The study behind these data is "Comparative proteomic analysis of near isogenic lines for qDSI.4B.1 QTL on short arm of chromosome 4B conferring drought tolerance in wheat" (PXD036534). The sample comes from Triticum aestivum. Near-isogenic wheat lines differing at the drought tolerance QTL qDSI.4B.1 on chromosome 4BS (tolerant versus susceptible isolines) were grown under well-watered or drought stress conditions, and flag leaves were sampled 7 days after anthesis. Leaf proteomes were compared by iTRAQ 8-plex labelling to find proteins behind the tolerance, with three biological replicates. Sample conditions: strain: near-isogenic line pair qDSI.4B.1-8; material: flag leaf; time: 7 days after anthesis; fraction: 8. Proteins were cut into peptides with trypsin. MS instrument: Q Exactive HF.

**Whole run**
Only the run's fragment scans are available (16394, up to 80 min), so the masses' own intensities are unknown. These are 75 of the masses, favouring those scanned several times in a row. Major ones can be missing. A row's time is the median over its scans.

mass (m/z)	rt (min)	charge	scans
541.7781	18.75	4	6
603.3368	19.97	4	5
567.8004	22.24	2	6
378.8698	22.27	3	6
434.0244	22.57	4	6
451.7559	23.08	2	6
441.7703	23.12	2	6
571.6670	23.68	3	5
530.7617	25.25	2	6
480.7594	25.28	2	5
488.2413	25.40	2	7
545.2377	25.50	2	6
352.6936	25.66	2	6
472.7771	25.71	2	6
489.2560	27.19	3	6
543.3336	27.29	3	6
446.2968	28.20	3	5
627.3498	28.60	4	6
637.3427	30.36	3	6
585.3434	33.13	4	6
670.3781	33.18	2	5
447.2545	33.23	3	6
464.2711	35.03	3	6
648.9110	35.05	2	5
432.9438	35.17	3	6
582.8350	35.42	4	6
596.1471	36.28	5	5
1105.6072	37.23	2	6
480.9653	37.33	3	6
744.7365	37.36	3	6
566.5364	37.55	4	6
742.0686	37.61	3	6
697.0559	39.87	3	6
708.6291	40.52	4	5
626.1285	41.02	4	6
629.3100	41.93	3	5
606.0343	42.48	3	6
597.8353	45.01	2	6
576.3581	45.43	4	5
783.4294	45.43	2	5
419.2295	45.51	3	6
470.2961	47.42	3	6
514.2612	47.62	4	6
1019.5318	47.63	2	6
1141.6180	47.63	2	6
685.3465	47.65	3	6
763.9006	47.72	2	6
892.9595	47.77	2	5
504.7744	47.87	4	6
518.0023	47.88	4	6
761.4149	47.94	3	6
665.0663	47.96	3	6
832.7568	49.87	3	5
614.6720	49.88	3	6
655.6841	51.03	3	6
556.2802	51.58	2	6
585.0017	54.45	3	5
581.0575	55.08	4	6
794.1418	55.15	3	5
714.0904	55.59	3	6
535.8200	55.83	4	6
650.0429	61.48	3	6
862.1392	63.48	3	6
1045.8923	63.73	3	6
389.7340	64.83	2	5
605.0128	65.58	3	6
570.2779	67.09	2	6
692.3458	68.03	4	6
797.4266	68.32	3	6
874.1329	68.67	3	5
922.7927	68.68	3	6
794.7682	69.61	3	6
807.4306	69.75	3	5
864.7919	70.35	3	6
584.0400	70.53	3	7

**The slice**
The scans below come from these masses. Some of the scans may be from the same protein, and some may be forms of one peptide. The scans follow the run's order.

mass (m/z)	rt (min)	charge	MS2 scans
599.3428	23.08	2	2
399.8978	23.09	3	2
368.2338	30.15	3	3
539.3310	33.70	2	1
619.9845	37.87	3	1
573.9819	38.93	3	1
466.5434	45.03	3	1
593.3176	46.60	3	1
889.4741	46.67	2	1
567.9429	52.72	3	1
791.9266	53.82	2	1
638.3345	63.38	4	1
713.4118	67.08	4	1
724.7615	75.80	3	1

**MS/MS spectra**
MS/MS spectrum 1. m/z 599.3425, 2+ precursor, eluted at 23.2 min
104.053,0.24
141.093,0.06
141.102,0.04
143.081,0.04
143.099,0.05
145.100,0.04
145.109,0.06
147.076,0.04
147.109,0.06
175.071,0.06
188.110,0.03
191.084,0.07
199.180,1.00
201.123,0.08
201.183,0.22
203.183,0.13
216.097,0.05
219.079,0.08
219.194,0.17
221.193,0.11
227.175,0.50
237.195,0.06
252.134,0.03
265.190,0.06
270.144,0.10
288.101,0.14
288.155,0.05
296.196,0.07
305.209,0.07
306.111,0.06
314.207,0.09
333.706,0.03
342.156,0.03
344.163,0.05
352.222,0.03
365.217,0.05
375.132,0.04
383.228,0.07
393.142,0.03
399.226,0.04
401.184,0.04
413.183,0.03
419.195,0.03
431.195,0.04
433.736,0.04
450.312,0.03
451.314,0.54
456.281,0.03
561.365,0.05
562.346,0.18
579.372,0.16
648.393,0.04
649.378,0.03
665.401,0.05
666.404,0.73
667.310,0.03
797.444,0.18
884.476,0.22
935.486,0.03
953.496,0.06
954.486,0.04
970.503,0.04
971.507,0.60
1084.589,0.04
Top candidate: ILSSMSQK(itraq8)
Match confidence: firm, 99%
Source protein: Soluble inorganic pyrophosphatase (LOC101290593, I3RN54)
Assignments: [(104.053, "imm M"), (147.076, "int(SS-CO)"), (175.071, "int(SS)"), (191.084, "int(SM-CO)"), (199.180, "a2"), (201.123, "int(LS)"), (216.097, "int(SQ)"), (219.079, "int(SM)"), (227.175, "b2"), (270.144, "int(LSS-H2O)"), (288.101, "int(SSM-H2O)"), (288.155, "int(LSS)"), (296.196, "b3-H2O"), (305.209, "cleaved tag"), (306.111, "int(SSM)"), (314.207, "b3"), (383.228, "b4-H2O"), (393.142, "int(SSMS)"), (399.226, "y4++"), (419.195, "int(LSSM)"), (433.736, "y5-H2O++"), (451.314, "y1"), (561.365, "y2-H2O"), (562.346, "y2-NH3"), (579.372, "y2"), (648.393, "y3-H2O"), (649.378, "y3-NH3"), (666.404, "y3"), (797.444, "y4"), (884.476, "y5"), (953.496, "y6-H2O"), (954.486, "y6-NH3"), (971.507, "y6"), (1084.589, "y7")]

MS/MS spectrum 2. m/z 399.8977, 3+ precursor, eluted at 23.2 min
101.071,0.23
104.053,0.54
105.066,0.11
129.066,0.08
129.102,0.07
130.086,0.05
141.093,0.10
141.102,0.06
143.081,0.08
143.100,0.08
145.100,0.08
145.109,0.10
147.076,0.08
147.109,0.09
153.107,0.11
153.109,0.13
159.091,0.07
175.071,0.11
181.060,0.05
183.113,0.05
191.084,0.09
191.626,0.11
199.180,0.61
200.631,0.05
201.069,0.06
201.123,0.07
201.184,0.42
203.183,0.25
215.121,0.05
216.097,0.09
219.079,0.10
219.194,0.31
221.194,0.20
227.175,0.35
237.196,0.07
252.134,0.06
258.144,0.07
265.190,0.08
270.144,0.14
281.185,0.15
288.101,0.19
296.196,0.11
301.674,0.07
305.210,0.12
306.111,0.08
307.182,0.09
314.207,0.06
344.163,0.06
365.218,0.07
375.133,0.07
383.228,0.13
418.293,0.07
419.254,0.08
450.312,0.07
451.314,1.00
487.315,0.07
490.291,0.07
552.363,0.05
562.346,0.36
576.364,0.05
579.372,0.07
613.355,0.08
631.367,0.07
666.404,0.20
The same neutral mass as scan 1, at another charge and at about the same time. Recurring here: that scan's b2, b3, y1, y2 and y3.
Top candidate: ILSSMSQK(itraq8)
Match confidence: firm, 98%
Source protein: Soluble inorganic pyrophosphatase (LOC101290593, I3RN54)
Assignments: [(101.071, "imm Q"), (104.053, "imm M"), (199.180, "a2"), (227.175, "b2"), (288.101, "int(SSM-H2O)"), (296.196, "b3-H2O"), (305.210, "cleaved tag"), (306.111, "int(SSM)"), (314.207, "b3"), (383.228, "b4-H2O"), (451.314, "y1"), (562.346, "y2-NH3"), (579.372, "y2"), (666.404, "y3")]

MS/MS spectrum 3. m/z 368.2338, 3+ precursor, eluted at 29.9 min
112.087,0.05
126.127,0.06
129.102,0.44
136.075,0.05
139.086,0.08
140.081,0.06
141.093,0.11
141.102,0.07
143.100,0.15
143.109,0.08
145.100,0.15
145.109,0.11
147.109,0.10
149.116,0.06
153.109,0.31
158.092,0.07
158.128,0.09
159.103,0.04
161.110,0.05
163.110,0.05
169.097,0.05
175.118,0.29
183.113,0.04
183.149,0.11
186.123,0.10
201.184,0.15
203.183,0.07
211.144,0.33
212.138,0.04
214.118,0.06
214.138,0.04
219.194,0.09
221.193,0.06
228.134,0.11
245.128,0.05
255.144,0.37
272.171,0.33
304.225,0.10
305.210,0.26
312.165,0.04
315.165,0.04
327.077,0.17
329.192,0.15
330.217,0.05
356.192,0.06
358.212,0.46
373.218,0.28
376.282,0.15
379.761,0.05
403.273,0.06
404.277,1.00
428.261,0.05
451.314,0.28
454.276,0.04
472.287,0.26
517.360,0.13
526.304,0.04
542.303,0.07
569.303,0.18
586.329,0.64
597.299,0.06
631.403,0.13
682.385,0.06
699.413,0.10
Top candidate: (itraq8)-VINVTPR
Match confidence: firm, 99%
Source protein: dihydropyrimidine dehydrogenase (NADP(+)) (CFC21_084398, A0A9R1IBL2)
Assignments: [(112.087, "imm R-NH3"), (158.092, "y1-NH3"), (175.118, "y1"), (186.123, "int(NV-CO)"), (214.118, "int(NV)"), (228.134, "y4-NH3++"), (255.144, "y2-NH3"), (272.171, "y2"), (305.210, "cleaved tag"), (315.165, "int(NVT)"), (356.192, "y3-NH3"), (373.218, "y3"), (376.282, "a1"), (404.277, "b1"), (454.276, "y4-H2O"), (472.287, "y4"), (517.360, "b2"), (569.303, "y5-NH3"), (586.329, "y5"), (631.403, "b3"), (682.385, "y6-NH3"), (699.413, "y6")]

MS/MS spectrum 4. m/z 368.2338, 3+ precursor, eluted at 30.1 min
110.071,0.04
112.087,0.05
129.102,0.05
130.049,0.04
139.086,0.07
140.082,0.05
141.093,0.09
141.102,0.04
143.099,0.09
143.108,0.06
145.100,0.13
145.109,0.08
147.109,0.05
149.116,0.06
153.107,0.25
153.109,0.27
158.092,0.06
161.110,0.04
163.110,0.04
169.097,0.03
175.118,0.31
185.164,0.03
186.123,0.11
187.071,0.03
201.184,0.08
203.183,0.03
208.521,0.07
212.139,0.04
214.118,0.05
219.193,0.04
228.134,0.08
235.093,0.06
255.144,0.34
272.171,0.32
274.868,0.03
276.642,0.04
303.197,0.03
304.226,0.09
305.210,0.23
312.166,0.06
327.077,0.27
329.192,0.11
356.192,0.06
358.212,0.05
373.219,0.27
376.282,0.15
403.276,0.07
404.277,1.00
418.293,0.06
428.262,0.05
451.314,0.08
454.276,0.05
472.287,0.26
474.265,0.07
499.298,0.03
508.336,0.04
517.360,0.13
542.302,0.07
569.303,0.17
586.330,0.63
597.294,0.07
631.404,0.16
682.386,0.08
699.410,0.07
The same precursor as scan 3 and at about the same time. The peaks in common include that scan's b2, b3, y1, y2, y3, y4, y5 and y6.
Top candidate: (itraq8)-VINVTPR
Match confidence: firm, 99%
Source protein: dihydropyrimidine dehydrogenase (NADP(+)) (CFC21_084398, A0A9R1IBL2)
Assignments: [(112.087, "imm R-NH3"), (158.092, "y1-NH3"), (175.118, "y1"), (186.123, "int(NV-CO)"), (214.118, "int(NV)"), (228.134, "y4-NH3++"), (255.144, "y2-NH3"), (272.171, "y2"), (305.210, "cleaved tag"), (356.192, "y3-NH3"), (373.219, "y3"), (376.282, "a1"), (404.277, "b1"), (454.276, "y4-H2O"), (472.287, "y4"), (517.360, "b2"), (569.303, "y5-NH3"), (586.330, "y5"), (631.404, "b3"), (682.386, "y6-NH3"), (699.410, "y6")]

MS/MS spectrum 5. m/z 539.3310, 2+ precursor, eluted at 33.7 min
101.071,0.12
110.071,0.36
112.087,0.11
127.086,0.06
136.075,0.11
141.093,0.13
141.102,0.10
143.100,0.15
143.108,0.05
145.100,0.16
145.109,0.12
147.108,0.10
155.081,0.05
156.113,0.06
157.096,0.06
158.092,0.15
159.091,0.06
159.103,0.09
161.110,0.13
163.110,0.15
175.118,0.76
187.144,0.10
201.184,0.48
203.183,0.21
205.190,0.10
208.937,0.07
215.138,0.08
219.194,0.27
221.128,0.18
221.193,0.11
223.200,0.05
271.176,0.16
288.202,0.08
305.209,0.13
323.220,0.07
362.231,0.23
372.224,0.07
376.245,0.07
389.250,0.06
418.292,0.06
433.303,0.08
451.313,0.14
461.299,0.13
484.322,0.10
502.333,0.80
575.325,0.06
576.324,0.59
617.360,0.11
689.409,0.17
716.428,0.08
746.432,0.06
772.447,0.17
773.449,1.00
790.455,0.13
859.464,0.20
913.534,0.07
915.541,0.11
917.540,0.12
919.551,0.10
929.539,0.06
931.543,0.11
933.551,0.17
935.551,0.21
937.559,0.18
Top candidate: (itraq8)-GVDLTIR
Match confidence: firm, 99%
Source protein: ABC transporter domain-containing protein (LOC123097564, A0A3B6JHD6)
Assignments: [(112.087, "imm R-NH3"), (158.092, "y1-NH3"), (175.118, "y1"), (271.176, "y2-NH3"), (288.202, "y2"), (362.231, "b1"), (372.224, "y3-NH3"), (389.250, "y3"), (433.303, "a2"), (461.299, "b2"), (484.322, "y4-H2O"), (502.333, "y4"), (576.324, "b3"), (617.360, "y5"), (689.409, "b4"), (716.428, "y6"), (772.447, "b5-H2O"), (790.455, "b5")]

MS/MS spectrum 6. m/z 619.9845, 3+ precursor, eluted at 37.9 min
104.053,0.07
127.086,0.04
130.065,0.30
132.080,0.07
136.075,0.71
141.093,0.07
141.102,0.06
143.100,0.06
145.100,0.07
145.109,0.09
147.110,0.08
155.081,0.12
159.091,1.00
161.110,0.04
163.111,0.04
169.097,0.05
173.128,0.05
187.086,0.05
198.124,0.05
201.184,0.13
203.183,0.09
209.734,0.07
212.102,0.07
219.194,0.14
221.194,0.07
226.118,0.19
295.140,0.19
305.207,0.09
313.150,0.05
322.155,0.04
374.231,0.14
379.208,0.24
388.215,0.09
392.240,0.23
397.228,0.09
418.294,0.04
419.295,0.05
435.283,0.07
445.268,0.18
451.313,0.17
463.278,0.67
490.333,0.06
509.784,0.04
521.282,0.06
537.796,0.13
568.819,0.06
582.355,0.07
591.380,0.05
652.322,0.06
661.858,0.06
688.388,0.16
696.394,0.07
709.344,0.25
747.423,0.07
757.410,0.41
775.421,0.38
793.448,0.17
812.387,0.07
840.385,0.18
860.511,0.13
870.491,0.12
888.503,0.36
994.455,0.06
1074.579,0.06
Top candidate: (itraq8)-SMEGMPGAPNMK(itraq8)
Match confidence: firm, 99%
Source protein: Saposin B-type domain-containing protein (LOC123163725, A0A3B6TJC7)
Assignments: [(104.053, "imm M"), (392.240, "b1"), (397.228, "y4++"), (451.313, "y1"), (509.784, "y7++"), (582.355, "y2"), (652.322, "b3"), (696.394, "y3"), (709.344, "b4"), (793.448, "y4"), (812.387, "a5"), (840.385, "b5"), (994.455, "b7")]

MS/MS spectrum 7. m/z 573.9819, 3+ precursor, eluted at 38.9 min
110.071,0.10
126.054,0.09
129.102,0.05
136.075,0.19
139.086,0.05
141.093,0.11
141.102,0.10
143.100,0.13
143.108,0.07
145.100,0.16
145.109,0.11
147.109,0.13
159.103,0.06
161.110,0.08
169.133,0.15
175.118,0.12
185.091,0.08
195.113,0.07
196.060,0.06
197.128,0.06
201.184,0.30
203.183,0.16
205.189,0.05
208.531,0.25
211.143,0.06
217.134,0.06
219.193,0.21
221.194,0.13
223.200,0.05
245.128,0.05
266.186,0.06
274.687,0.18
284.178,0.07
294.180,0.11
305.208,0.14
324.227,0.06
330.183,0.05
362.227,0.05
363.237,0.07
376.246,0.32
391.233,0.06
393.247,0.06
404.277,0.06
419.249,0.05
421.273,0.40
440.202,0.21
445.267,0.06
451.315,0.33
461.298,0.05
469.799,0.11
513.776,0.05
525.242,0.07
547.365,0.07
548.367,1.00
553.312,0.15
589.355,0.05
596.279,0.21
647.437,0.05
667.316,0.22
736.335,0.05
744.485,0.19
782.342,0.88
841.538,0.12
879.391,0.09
Top candidate: (itraq8)-AC(mmts)AADPPPVPK(itraq8)
Match confidence: firm, 99%
Source protein: Saposin B-type domain-containing protein (LOC123163725, A0A3B6TJC7)
Assignments: [(169.133, "int(PV-CO)"), (195.113, "int(PP)"), (197.128, "int(PV)"), (274.687, "y2++"), (294.180, "int(PPV)"), (305.208, "cleaved tag"), (376.246, "b1"), (391.233, "int(PPPV)"), (421.273, "y5++"), (451.315, "y1"), (469.799, "y6++"), (525.242, "b2"), (548.367, "y2"), (596.279, "b3"), (647.437, "y3"), (667.316, "b4"), (744.485, "y4"), (782.342, "b5"), (841.538, "y5"), (879.391, "b6")]

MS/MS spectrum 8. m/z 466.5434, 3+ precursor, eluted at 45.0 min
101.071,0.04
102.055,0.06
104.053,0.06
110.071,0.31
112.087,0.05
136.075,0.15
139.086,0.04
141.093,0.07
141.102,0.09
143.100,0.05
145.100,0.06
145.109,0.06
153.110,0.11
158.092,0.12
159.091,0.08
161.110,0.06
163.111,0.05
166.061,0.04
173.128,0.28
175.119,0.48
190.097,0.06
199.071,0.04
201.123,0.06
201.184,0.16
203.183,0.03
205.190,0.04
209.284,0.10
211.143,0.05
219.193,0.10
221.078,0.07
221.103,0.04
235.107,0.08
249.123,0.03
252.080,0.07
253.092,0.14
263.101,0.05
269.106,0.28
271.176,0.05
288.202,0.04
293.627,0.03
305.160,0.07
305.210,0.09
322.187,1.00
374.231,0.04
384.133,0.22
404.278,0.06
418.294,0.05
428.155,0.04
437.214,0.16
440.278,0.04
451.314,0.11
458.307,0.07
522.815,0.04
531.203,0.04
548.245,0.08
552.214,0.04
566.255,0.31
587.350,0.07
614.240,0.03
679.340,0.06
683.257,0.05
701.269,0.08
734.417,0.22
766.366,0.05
Top candidate: MHDFTSIEDFR
Match confidence: firm, 99%
Source protein: dihydropyrimidine dehydrogenase (NADP(+)) (CFC21_084398, A0A9R1IBL2)
Assignments: [(102.055, "imm E"), (104.053, "imm M"), (110.071, "imm H"), (112.087, "imm R-NH3"), (158.092, "y1-NH3"), (173.128, "int(SI-CO)"), (175.119, "y1"), (201.123, "int(SI)"), (235.107, "int(DF-CO)"), (249.123, "int(FT)"), (253.092, "int(HD)"), (263.101, "int(DF)"), (269.106, "b2"), (305.160, "y2-NH3"), (322.187, "y2"), (384.133, "b3"), (437.214, "y3"), (531.203, "b4"), (548.245, "y4-H2O"), (566.255, "y4"), (614.240, "b5-H2O"), (679.340, "y5"), (701.269, "b6-H2O"), (766.366, "y6")]

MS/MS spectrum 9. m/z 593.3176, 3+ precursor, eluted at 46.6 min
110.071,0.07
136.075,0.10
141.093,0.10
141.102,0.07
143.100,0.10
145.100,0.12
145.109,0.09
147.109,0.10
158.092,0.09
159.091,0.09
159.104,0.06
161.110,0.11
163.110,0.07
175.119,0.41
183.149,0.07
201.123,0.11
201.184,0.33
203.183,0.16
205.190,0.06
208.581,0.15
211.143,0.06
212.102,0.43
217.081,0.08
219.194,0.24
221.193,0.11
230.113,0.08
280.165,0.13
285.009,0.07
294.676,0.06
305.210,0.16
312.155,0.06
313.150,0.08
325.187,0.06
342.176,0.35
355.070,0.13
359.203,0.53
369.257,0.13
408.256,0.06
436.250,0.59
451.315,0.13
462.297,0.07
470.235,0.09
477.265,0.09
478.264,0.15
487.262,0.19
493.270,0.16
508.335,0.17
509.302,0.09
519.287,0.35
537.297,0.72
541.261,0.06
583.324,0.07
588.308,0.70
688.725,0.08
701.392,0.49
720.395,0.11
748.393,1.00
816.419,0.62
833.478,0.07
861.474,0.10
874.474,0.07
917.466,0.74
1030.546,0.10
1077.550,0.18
Top candidate: (itraq8)-MTPNITDITQPSR
Match confidence: firm, 99%
Source protein: dihydropyrimidine dehydrogenase (NADP(+)) (CFC21_084398, A0A9R1IBL2)
Assignments: [(158.092, "y1-NH3"), (175.119, "y1"), (212.102, "int(PN)"), (217.081, "int(TD)"), (230.113, "int(TQ)"), (305.210, "cleaved tag"), (313.150, "int(TPN)"), (325.187, "int(PNI)"), (342.176, "y3-NH3"), (359.203, "y3"), (408.256, "a1"), (436.250, "b1"), (470.235, "y4-NH3"), (487.262, "y4"), (509.302, "a2"), (519.287, "b2-H2O"), (537.297, "b2"), (541.261, "int(PNITD)"), (588.308, "y5"), (701.392, "y6"), (720.395, "a4"), (748.393, "b4"), (816.419, "y7"), (833.478, "a5"), (861.474, "b5"), (917.466, "y8"), (1030.546, "y9"), (1077.550, "b7")]

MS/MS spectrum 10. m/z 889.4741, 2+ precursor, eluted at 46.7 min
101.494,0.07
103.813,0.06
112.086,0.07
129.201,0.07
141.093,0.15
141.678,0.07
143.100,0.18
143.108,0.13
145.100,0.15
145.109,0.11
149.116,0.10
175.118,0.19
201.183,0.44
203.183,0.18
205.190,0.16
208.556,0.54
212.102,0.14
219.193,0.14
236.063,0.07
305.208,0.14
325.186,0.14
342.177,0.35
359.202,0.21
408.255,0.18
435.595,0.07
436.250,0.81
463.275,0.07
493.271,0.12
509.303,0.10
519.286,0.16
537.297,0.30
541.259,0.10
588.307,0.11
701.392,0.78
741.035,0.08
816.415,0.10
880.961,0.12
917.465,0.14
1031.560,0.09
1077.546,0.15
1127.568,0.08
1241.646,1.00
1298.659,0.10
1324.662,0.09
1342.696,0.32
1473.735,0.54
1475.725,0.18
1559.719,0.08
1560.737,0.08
Same neutral mass as scan 9, in a different charge state and at about the same time. Shared peaks include scan 9's b2, b7, y1, y3, y5, y6, y7 and y8.
Top candidate: (itraq8)-MTPNITDITQPSR
Match confidence: firm, 99%
Source protein: dihydropyrimidine dehydrogenase (NADP(+)) (CFC21_084398, A0A9R1IBL2)
Assignments: [(112.086, "imm R-NH3"), (175.118, "y1"), (212.102, "int(PN)"), (325.186, "int(PNI)"), (342.177, "y3-NH3"), (359.202, "y3"), (408.255, "a1"), (436.250, "b1"), (509.303, "a2"), (519.286, "b2-H2O"), (537.297, "b2"), (541.259, "int(PNITD)"), (588.307, "y5"), (701.392, "y6"), (816.415, "y7"), (880.961, "parent-NH3++"), (917.465, "y8"), (1077.546, "b7"), (1127.568, "y10-NH3"), (1241.646, "y11"), (1324.662, "y12-H2O"), (1342.696, "y12")]

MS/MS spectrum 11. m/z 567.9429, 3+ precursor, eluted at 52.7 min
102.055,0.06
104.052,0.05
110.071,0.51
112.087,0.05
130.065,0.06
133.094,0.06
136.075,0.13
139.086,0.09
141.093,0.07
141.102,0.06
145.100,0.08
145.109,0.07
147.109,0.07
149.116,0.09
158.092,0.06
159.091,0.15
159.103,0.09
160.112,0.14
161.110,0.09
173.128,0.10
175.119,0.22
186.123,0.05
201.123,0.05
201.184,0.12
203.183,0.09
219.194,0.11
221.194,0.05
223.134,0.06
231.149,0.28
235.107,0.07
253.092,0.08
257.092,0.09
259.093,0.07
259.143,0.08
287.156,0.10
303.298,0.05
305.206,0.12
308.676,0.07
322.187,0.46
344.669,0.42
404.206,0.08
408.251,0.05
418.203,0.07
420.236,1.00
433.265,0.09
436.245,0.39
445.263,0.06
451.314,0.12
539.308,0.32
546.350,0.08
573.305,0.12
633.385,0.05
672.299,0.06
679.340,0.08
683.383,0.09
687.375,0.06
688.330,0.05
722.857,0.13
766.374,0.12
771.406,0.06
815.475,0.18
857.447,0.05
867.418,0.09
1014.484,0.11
Compared with scan 8, this peptide measures about 304.20 Da heavier. Shared peaks include scan 8's y1, y2, y5 and y6. Moved by the same mass: that scan's b2 to 573.305, b3 to 688.330.
Top candidate: (itraq8)-MHDFTSIEDFR
Match confidence: firm, 99%
Source protein: dihydropyrimidine dehydrogenase (NADP(+)) (CFC21_084398, A0A9R1IBL2)
Assignments: [(102.055, "imm E"), (104.052, "imm M"), (110.071, "imm H"), (112.087, "imm R-NH3"), (158.092, "y1-NH3"), (175.119, "y1"), (287.156, "b2++"), (322.187, "y2"), (344.669, "b3++"), (408.251, "a1"), (418.203, "b4++"), (436.245, "b1"), (573.305, "b2"), (679.340, "y5"), (688.330, "b3"), (766.374, "y6"), (867.418, "y7"), (1014.484, "y8")]

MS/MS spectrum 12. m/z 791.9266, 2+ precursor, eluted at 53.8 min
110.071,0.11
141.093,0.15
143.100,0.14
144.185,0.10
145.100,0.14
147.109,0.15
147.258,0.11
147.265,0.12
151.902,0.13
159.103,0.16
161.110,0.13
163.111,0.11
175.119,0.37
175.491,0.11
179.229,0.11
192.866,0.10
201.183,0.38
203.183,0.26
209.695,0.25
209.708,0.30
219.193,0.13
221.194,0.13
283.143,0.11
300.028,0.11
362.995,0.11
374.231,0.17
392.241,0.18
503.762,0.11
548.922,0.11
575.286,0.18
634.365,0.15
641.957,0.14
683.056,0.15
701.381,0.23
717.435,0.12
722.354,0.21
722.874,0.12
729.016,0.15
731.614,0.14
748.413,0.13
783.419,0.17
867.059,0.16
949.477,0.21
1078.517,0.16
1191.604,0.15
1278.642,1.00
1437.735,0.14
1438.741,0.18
Top candidate: (itraq8)-SLENLFGSGGAAR
Match confidence: good, 95%
Source protein: MalT-like TPR region domain-containing protein (CFC21_081603, A0A9R1I435)
Assignments: [(175.119, "y1"), (392.241, "b1"), (575.286, "y7"), (634.365, "b3"), (722.354, "y8"), (748.413, "b4"), (783.419, "parent-NH3++"), (949.477, "y10"), (1078.517, "y11"), (1191.604, "y12")]

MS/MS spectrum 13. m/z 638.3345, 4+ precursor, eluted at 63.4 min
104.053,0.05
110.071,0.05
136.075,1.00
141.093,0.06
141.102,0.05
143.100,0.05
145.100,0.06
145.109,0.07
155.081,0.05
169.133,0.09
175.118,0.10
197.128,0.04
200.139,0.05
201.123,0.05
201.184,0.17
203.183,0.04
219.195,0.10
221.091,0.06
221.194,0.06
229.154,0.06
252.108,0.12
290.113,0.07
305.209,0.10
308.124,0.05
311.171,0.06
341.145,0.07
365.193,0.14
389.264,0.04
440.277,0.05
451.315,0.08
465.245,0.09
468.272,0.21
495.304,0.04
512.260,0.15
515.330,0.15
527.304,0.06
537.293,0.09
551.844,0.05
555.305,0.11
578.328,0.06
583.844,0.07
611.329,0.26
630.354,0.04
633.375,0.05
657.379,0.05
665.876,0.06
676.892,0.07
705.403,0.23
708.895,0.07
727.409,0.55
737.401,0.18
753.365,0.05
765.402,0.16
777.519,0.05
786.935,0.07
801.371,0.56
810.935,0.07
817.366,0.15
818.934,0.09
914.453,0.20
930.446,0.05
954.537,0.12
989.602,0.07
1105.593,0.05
Top candidate: (itraq8)-YSMDLYGSYIM(ox)EGLRK(itraq8)
Match confidence: firm, 99%
Source protein: Soluble inorganic pyrophosphatase (LOC101290593, I3RN54)
Assignments: [(104.053, "imm M"), (136.075, "imm Y"), (290.113, "int(YGS-H2O)"), (305.209, "cleaved tag"), (308.124, "int(YGS)"), (389.264, "y4++"), (440.277, "a1"), (451.315, "y1"), (468.272, "b1"), (495.304, "y6-CH4SO++"), (527.304, "y6++"), (537.293, "b2-H2O"), (551.844, "y7-CH4SO++"), (555.305, "b2"), (583.844, "y7++"), (676.892, "y9-CH4SO++"), (705.403, "y10-CH4SO++"), (708.895, "y9++"), (737.401, "y10++"), (777.519, "y4"), (786.935, "y11-CH4SO++"), (801.371, "b4"), (818.934, "y11++"), (914.453, "b5"), (989.602, "y6-CH4SO")]

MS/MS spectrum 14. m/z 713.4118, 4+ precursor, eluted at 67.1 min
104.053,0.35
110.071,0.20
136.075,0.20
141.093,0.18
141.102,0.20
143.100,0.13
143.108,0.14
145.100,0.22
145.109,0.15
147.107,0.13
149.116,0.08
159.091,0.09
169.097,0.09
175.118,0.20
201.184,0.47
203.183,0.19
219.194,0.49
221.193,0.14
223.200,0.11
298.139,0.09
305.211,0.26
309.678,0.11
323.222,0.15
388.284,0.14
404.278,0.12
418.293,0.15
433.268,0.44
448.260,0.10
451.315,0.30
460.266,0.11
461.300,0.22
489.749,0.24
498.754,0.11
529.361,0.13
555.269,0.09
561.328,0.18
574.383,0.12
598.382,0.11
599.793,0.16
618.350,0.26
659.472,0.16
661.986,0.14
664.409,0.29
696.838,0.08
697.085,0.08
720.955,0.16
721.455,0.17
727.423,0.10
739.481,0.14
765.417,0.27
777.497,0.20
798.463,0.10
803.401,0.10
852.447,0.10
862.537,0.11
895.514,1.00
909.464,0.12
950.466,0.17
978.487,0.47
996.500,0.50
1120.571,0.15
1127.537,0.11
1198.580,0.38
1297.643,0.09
Top candidate: (itraq8)-QQGFSGSMAVLLK(itraq8)PAEFK(itraq8)
Match confidence: firm, 99%
Source protein: Acid phosphatase (LOC123176733, A0A3B6UC94)
Assignments: [(104.053, "imm M"), (141.102, "int(PA-CO)"), (169.097, "int(PA)"), (298.139, "int(PAE)"), (305.211, "cleaved tag"), (433.268, "b1"), (448.260, "y5++"), (451.315, "y1"), (561.328, "b2"), (598.382, "y2"), (618.350, "b3"), (659.472, "int(LLK(itraq8))"), (664.409, "y6++"), (720.955, "y7++"), (721.455, "y7++ isotope"), (727.423, "y3"), (765.417, "b4"), (777.497, "y8++"), (798.463, "y4"), (852.447, "b5"), (862.537, "y10++"), (895.514, "y5"), (909.464, "b6"), (978.487, "b7-H2O"), (996.500, "b7"), (1127.537, "b8"), (1198.580, "b9"), (1297.643, "b10")]

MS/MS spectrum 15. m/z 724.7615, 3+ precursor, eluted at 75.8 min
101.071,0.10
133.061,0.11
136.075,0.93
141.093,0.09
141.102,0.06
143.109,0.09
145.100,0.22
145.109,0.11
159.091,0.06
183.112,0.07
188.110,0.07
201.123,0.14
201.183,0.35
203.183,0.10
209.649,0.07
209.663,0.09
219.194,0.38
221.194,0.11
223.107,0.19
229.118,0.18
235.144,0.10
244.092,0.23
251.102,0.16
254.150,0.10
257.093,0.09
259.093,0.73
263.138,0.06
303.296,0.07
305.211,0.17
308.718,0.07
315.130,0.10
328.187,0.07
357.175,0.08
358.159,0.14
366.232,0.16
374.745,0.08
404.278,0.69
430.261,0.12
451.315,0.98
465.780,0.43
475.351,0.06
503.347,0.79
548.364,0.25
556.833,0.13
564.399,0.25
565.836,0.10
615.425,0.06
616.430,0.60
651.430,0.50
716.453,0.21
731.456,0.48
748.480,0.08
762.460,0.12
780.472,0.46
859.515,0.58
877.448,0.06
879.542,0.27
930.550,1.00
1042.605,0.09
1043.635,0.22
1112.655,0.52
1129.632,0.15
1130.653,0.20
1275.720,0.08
Top candidate: (itraq8)-VVIDQAISYVESLK(itraq8)
Match confidence: firm, 99%
Source protein: Acid phosphatase (LOC123176733, A0A3B6UC94)
Assignments: [(101.071, "imm Q"), (136.075, "imm Y"), (183.112, "int(IS-H2O)"), (201.123, "int(IS)"), (223.107, "int(SY-CO)"), (229.118, "int(ID)"), (235.144, "int(YV-CO)"), (244.092, "int(DQ)"), (251.102, "int(SY)"), (263.138, "int(YV)"), (305.211, "cleaved tag"), (315.130, "int(DQA)"), (328.187, "int(VID)"), (357.175, "int(IDQ)"), (404.278, "b1"), (451.315, "y1"), (475.351, "a2"), (503.347, "b2"), (564.399, "y2"), (616.430, "b3"), (651.430, "y3"), (731.456, "b4"), (762.460, "y4-H2O"), (780.472, "y4"), (859.515, "b5"), (879.542, "y5"), (930.550, "b6"), (1042.605, "y6"), (1043.635, "b7"), (1112.655, "b8-H2O"), (1129.632, "y7"), (1275.720, "b9-H2O")]

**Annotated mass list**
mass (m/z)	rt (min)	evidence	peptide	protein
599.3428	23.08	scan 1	ILSSMSQK(itraq8)	Soluble inorganic pyrophosphatase (I3RN54)
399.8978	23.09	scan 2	ILSSMSQK(itraq8)	Soluble inorganic pyrophosphatase (I3RN54)
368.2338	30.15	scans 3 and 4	(itraq8)-VINVTPR	dihydropyrimidine dehydrogenase (NADP(+)) (A0A9R1IBL2)
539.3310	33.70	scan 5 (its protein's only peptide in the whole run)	(itraq8)-GVDLTIR	ABC transporter domain-containing protein (A0A3B6JHD6) (rests on one peptide)
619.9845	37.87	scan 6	(itraq8)-SMEGMPGAPNMK(itraq8)	Saposin B-type domain-containing protein (A0A3B6TJC7)
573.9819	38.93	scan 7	(itraq8)-AC(mmts)AADPPPVPK(itraq8)	Saposin B-type domain-containing protein (A0A3B6TJC7)
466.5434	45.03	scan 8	MHDFTSIEDFR	dihydropyrimidine dehydrogenase (NADP(+)) (A0A9R1IBL2)
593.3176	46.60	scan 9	(itraq8)-MTPNITDITQPSR	dihydropyrimidine dehydrogenase (NADP(+)) (A0A9R1IBL2)
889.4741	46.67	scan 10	(itraq8)-MTPNITDITQPSR	dihydropyrimidine dehydrogenase (NADP(+)) (A0A9R1IBL2)
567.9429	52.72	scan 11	(itraq8)-MHDFTSIEDFR	dihydropyrimidine dehydrogenase (NADP(+)) (A0A9R1IBL2)
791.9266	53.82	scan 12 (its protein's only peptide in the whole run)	(itraq8)-SLENLFGSGGAAR	MalT-like TPR region domain-containing protein (A0A9R1I435) (rests on one peptide)
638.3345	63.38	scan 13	(itraq8)-YSMDLYGSYIM(ox)EGLRK(itraq8)	Soluble inorganic pyrophosphatase (I3RN54)
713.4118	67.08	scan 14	(itraq8)-QQGFSGSMAVLLK(itraq8)PAEFK(itraq8)	Acid phosphatase (A0A3B6UC94)
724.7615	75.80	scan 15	(itraq8)-VVIDQAISYVESLK(itraq8)	Acid phosphatase (A0A3B6UC94)

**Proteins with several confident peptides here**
- Scans 1, 2 and 13: 2 peptides of Soluble inorganic pyrophosphatase (LOC101290593, I3RN54). These scans cover residues 24-31 and 199-214 of its 214 residues.
- Scans 3, 4, 8, 9, 10 and 11: 3 peptides of dihydropyrimidine dehydrogenase (NADP(+)) (CFC21_084398, A0A9R1IBL2). These scans cover residues 91-97, 219-231 and 353-363 of its 415 residues.
- Scans 6 and 7: 2 peptides of Saposin B-type domain-containing protein (LOC123163725, A0A3B6TJC7). These scans cover residues 169-179 and 203-214 of its 306 residues.
- Scans 14 and 15: 2 peptides of Acid phosphatase (LOC123176733, A0A3B6UC94). These scans cover residues 110-123 and 211-228 of its 280 residues.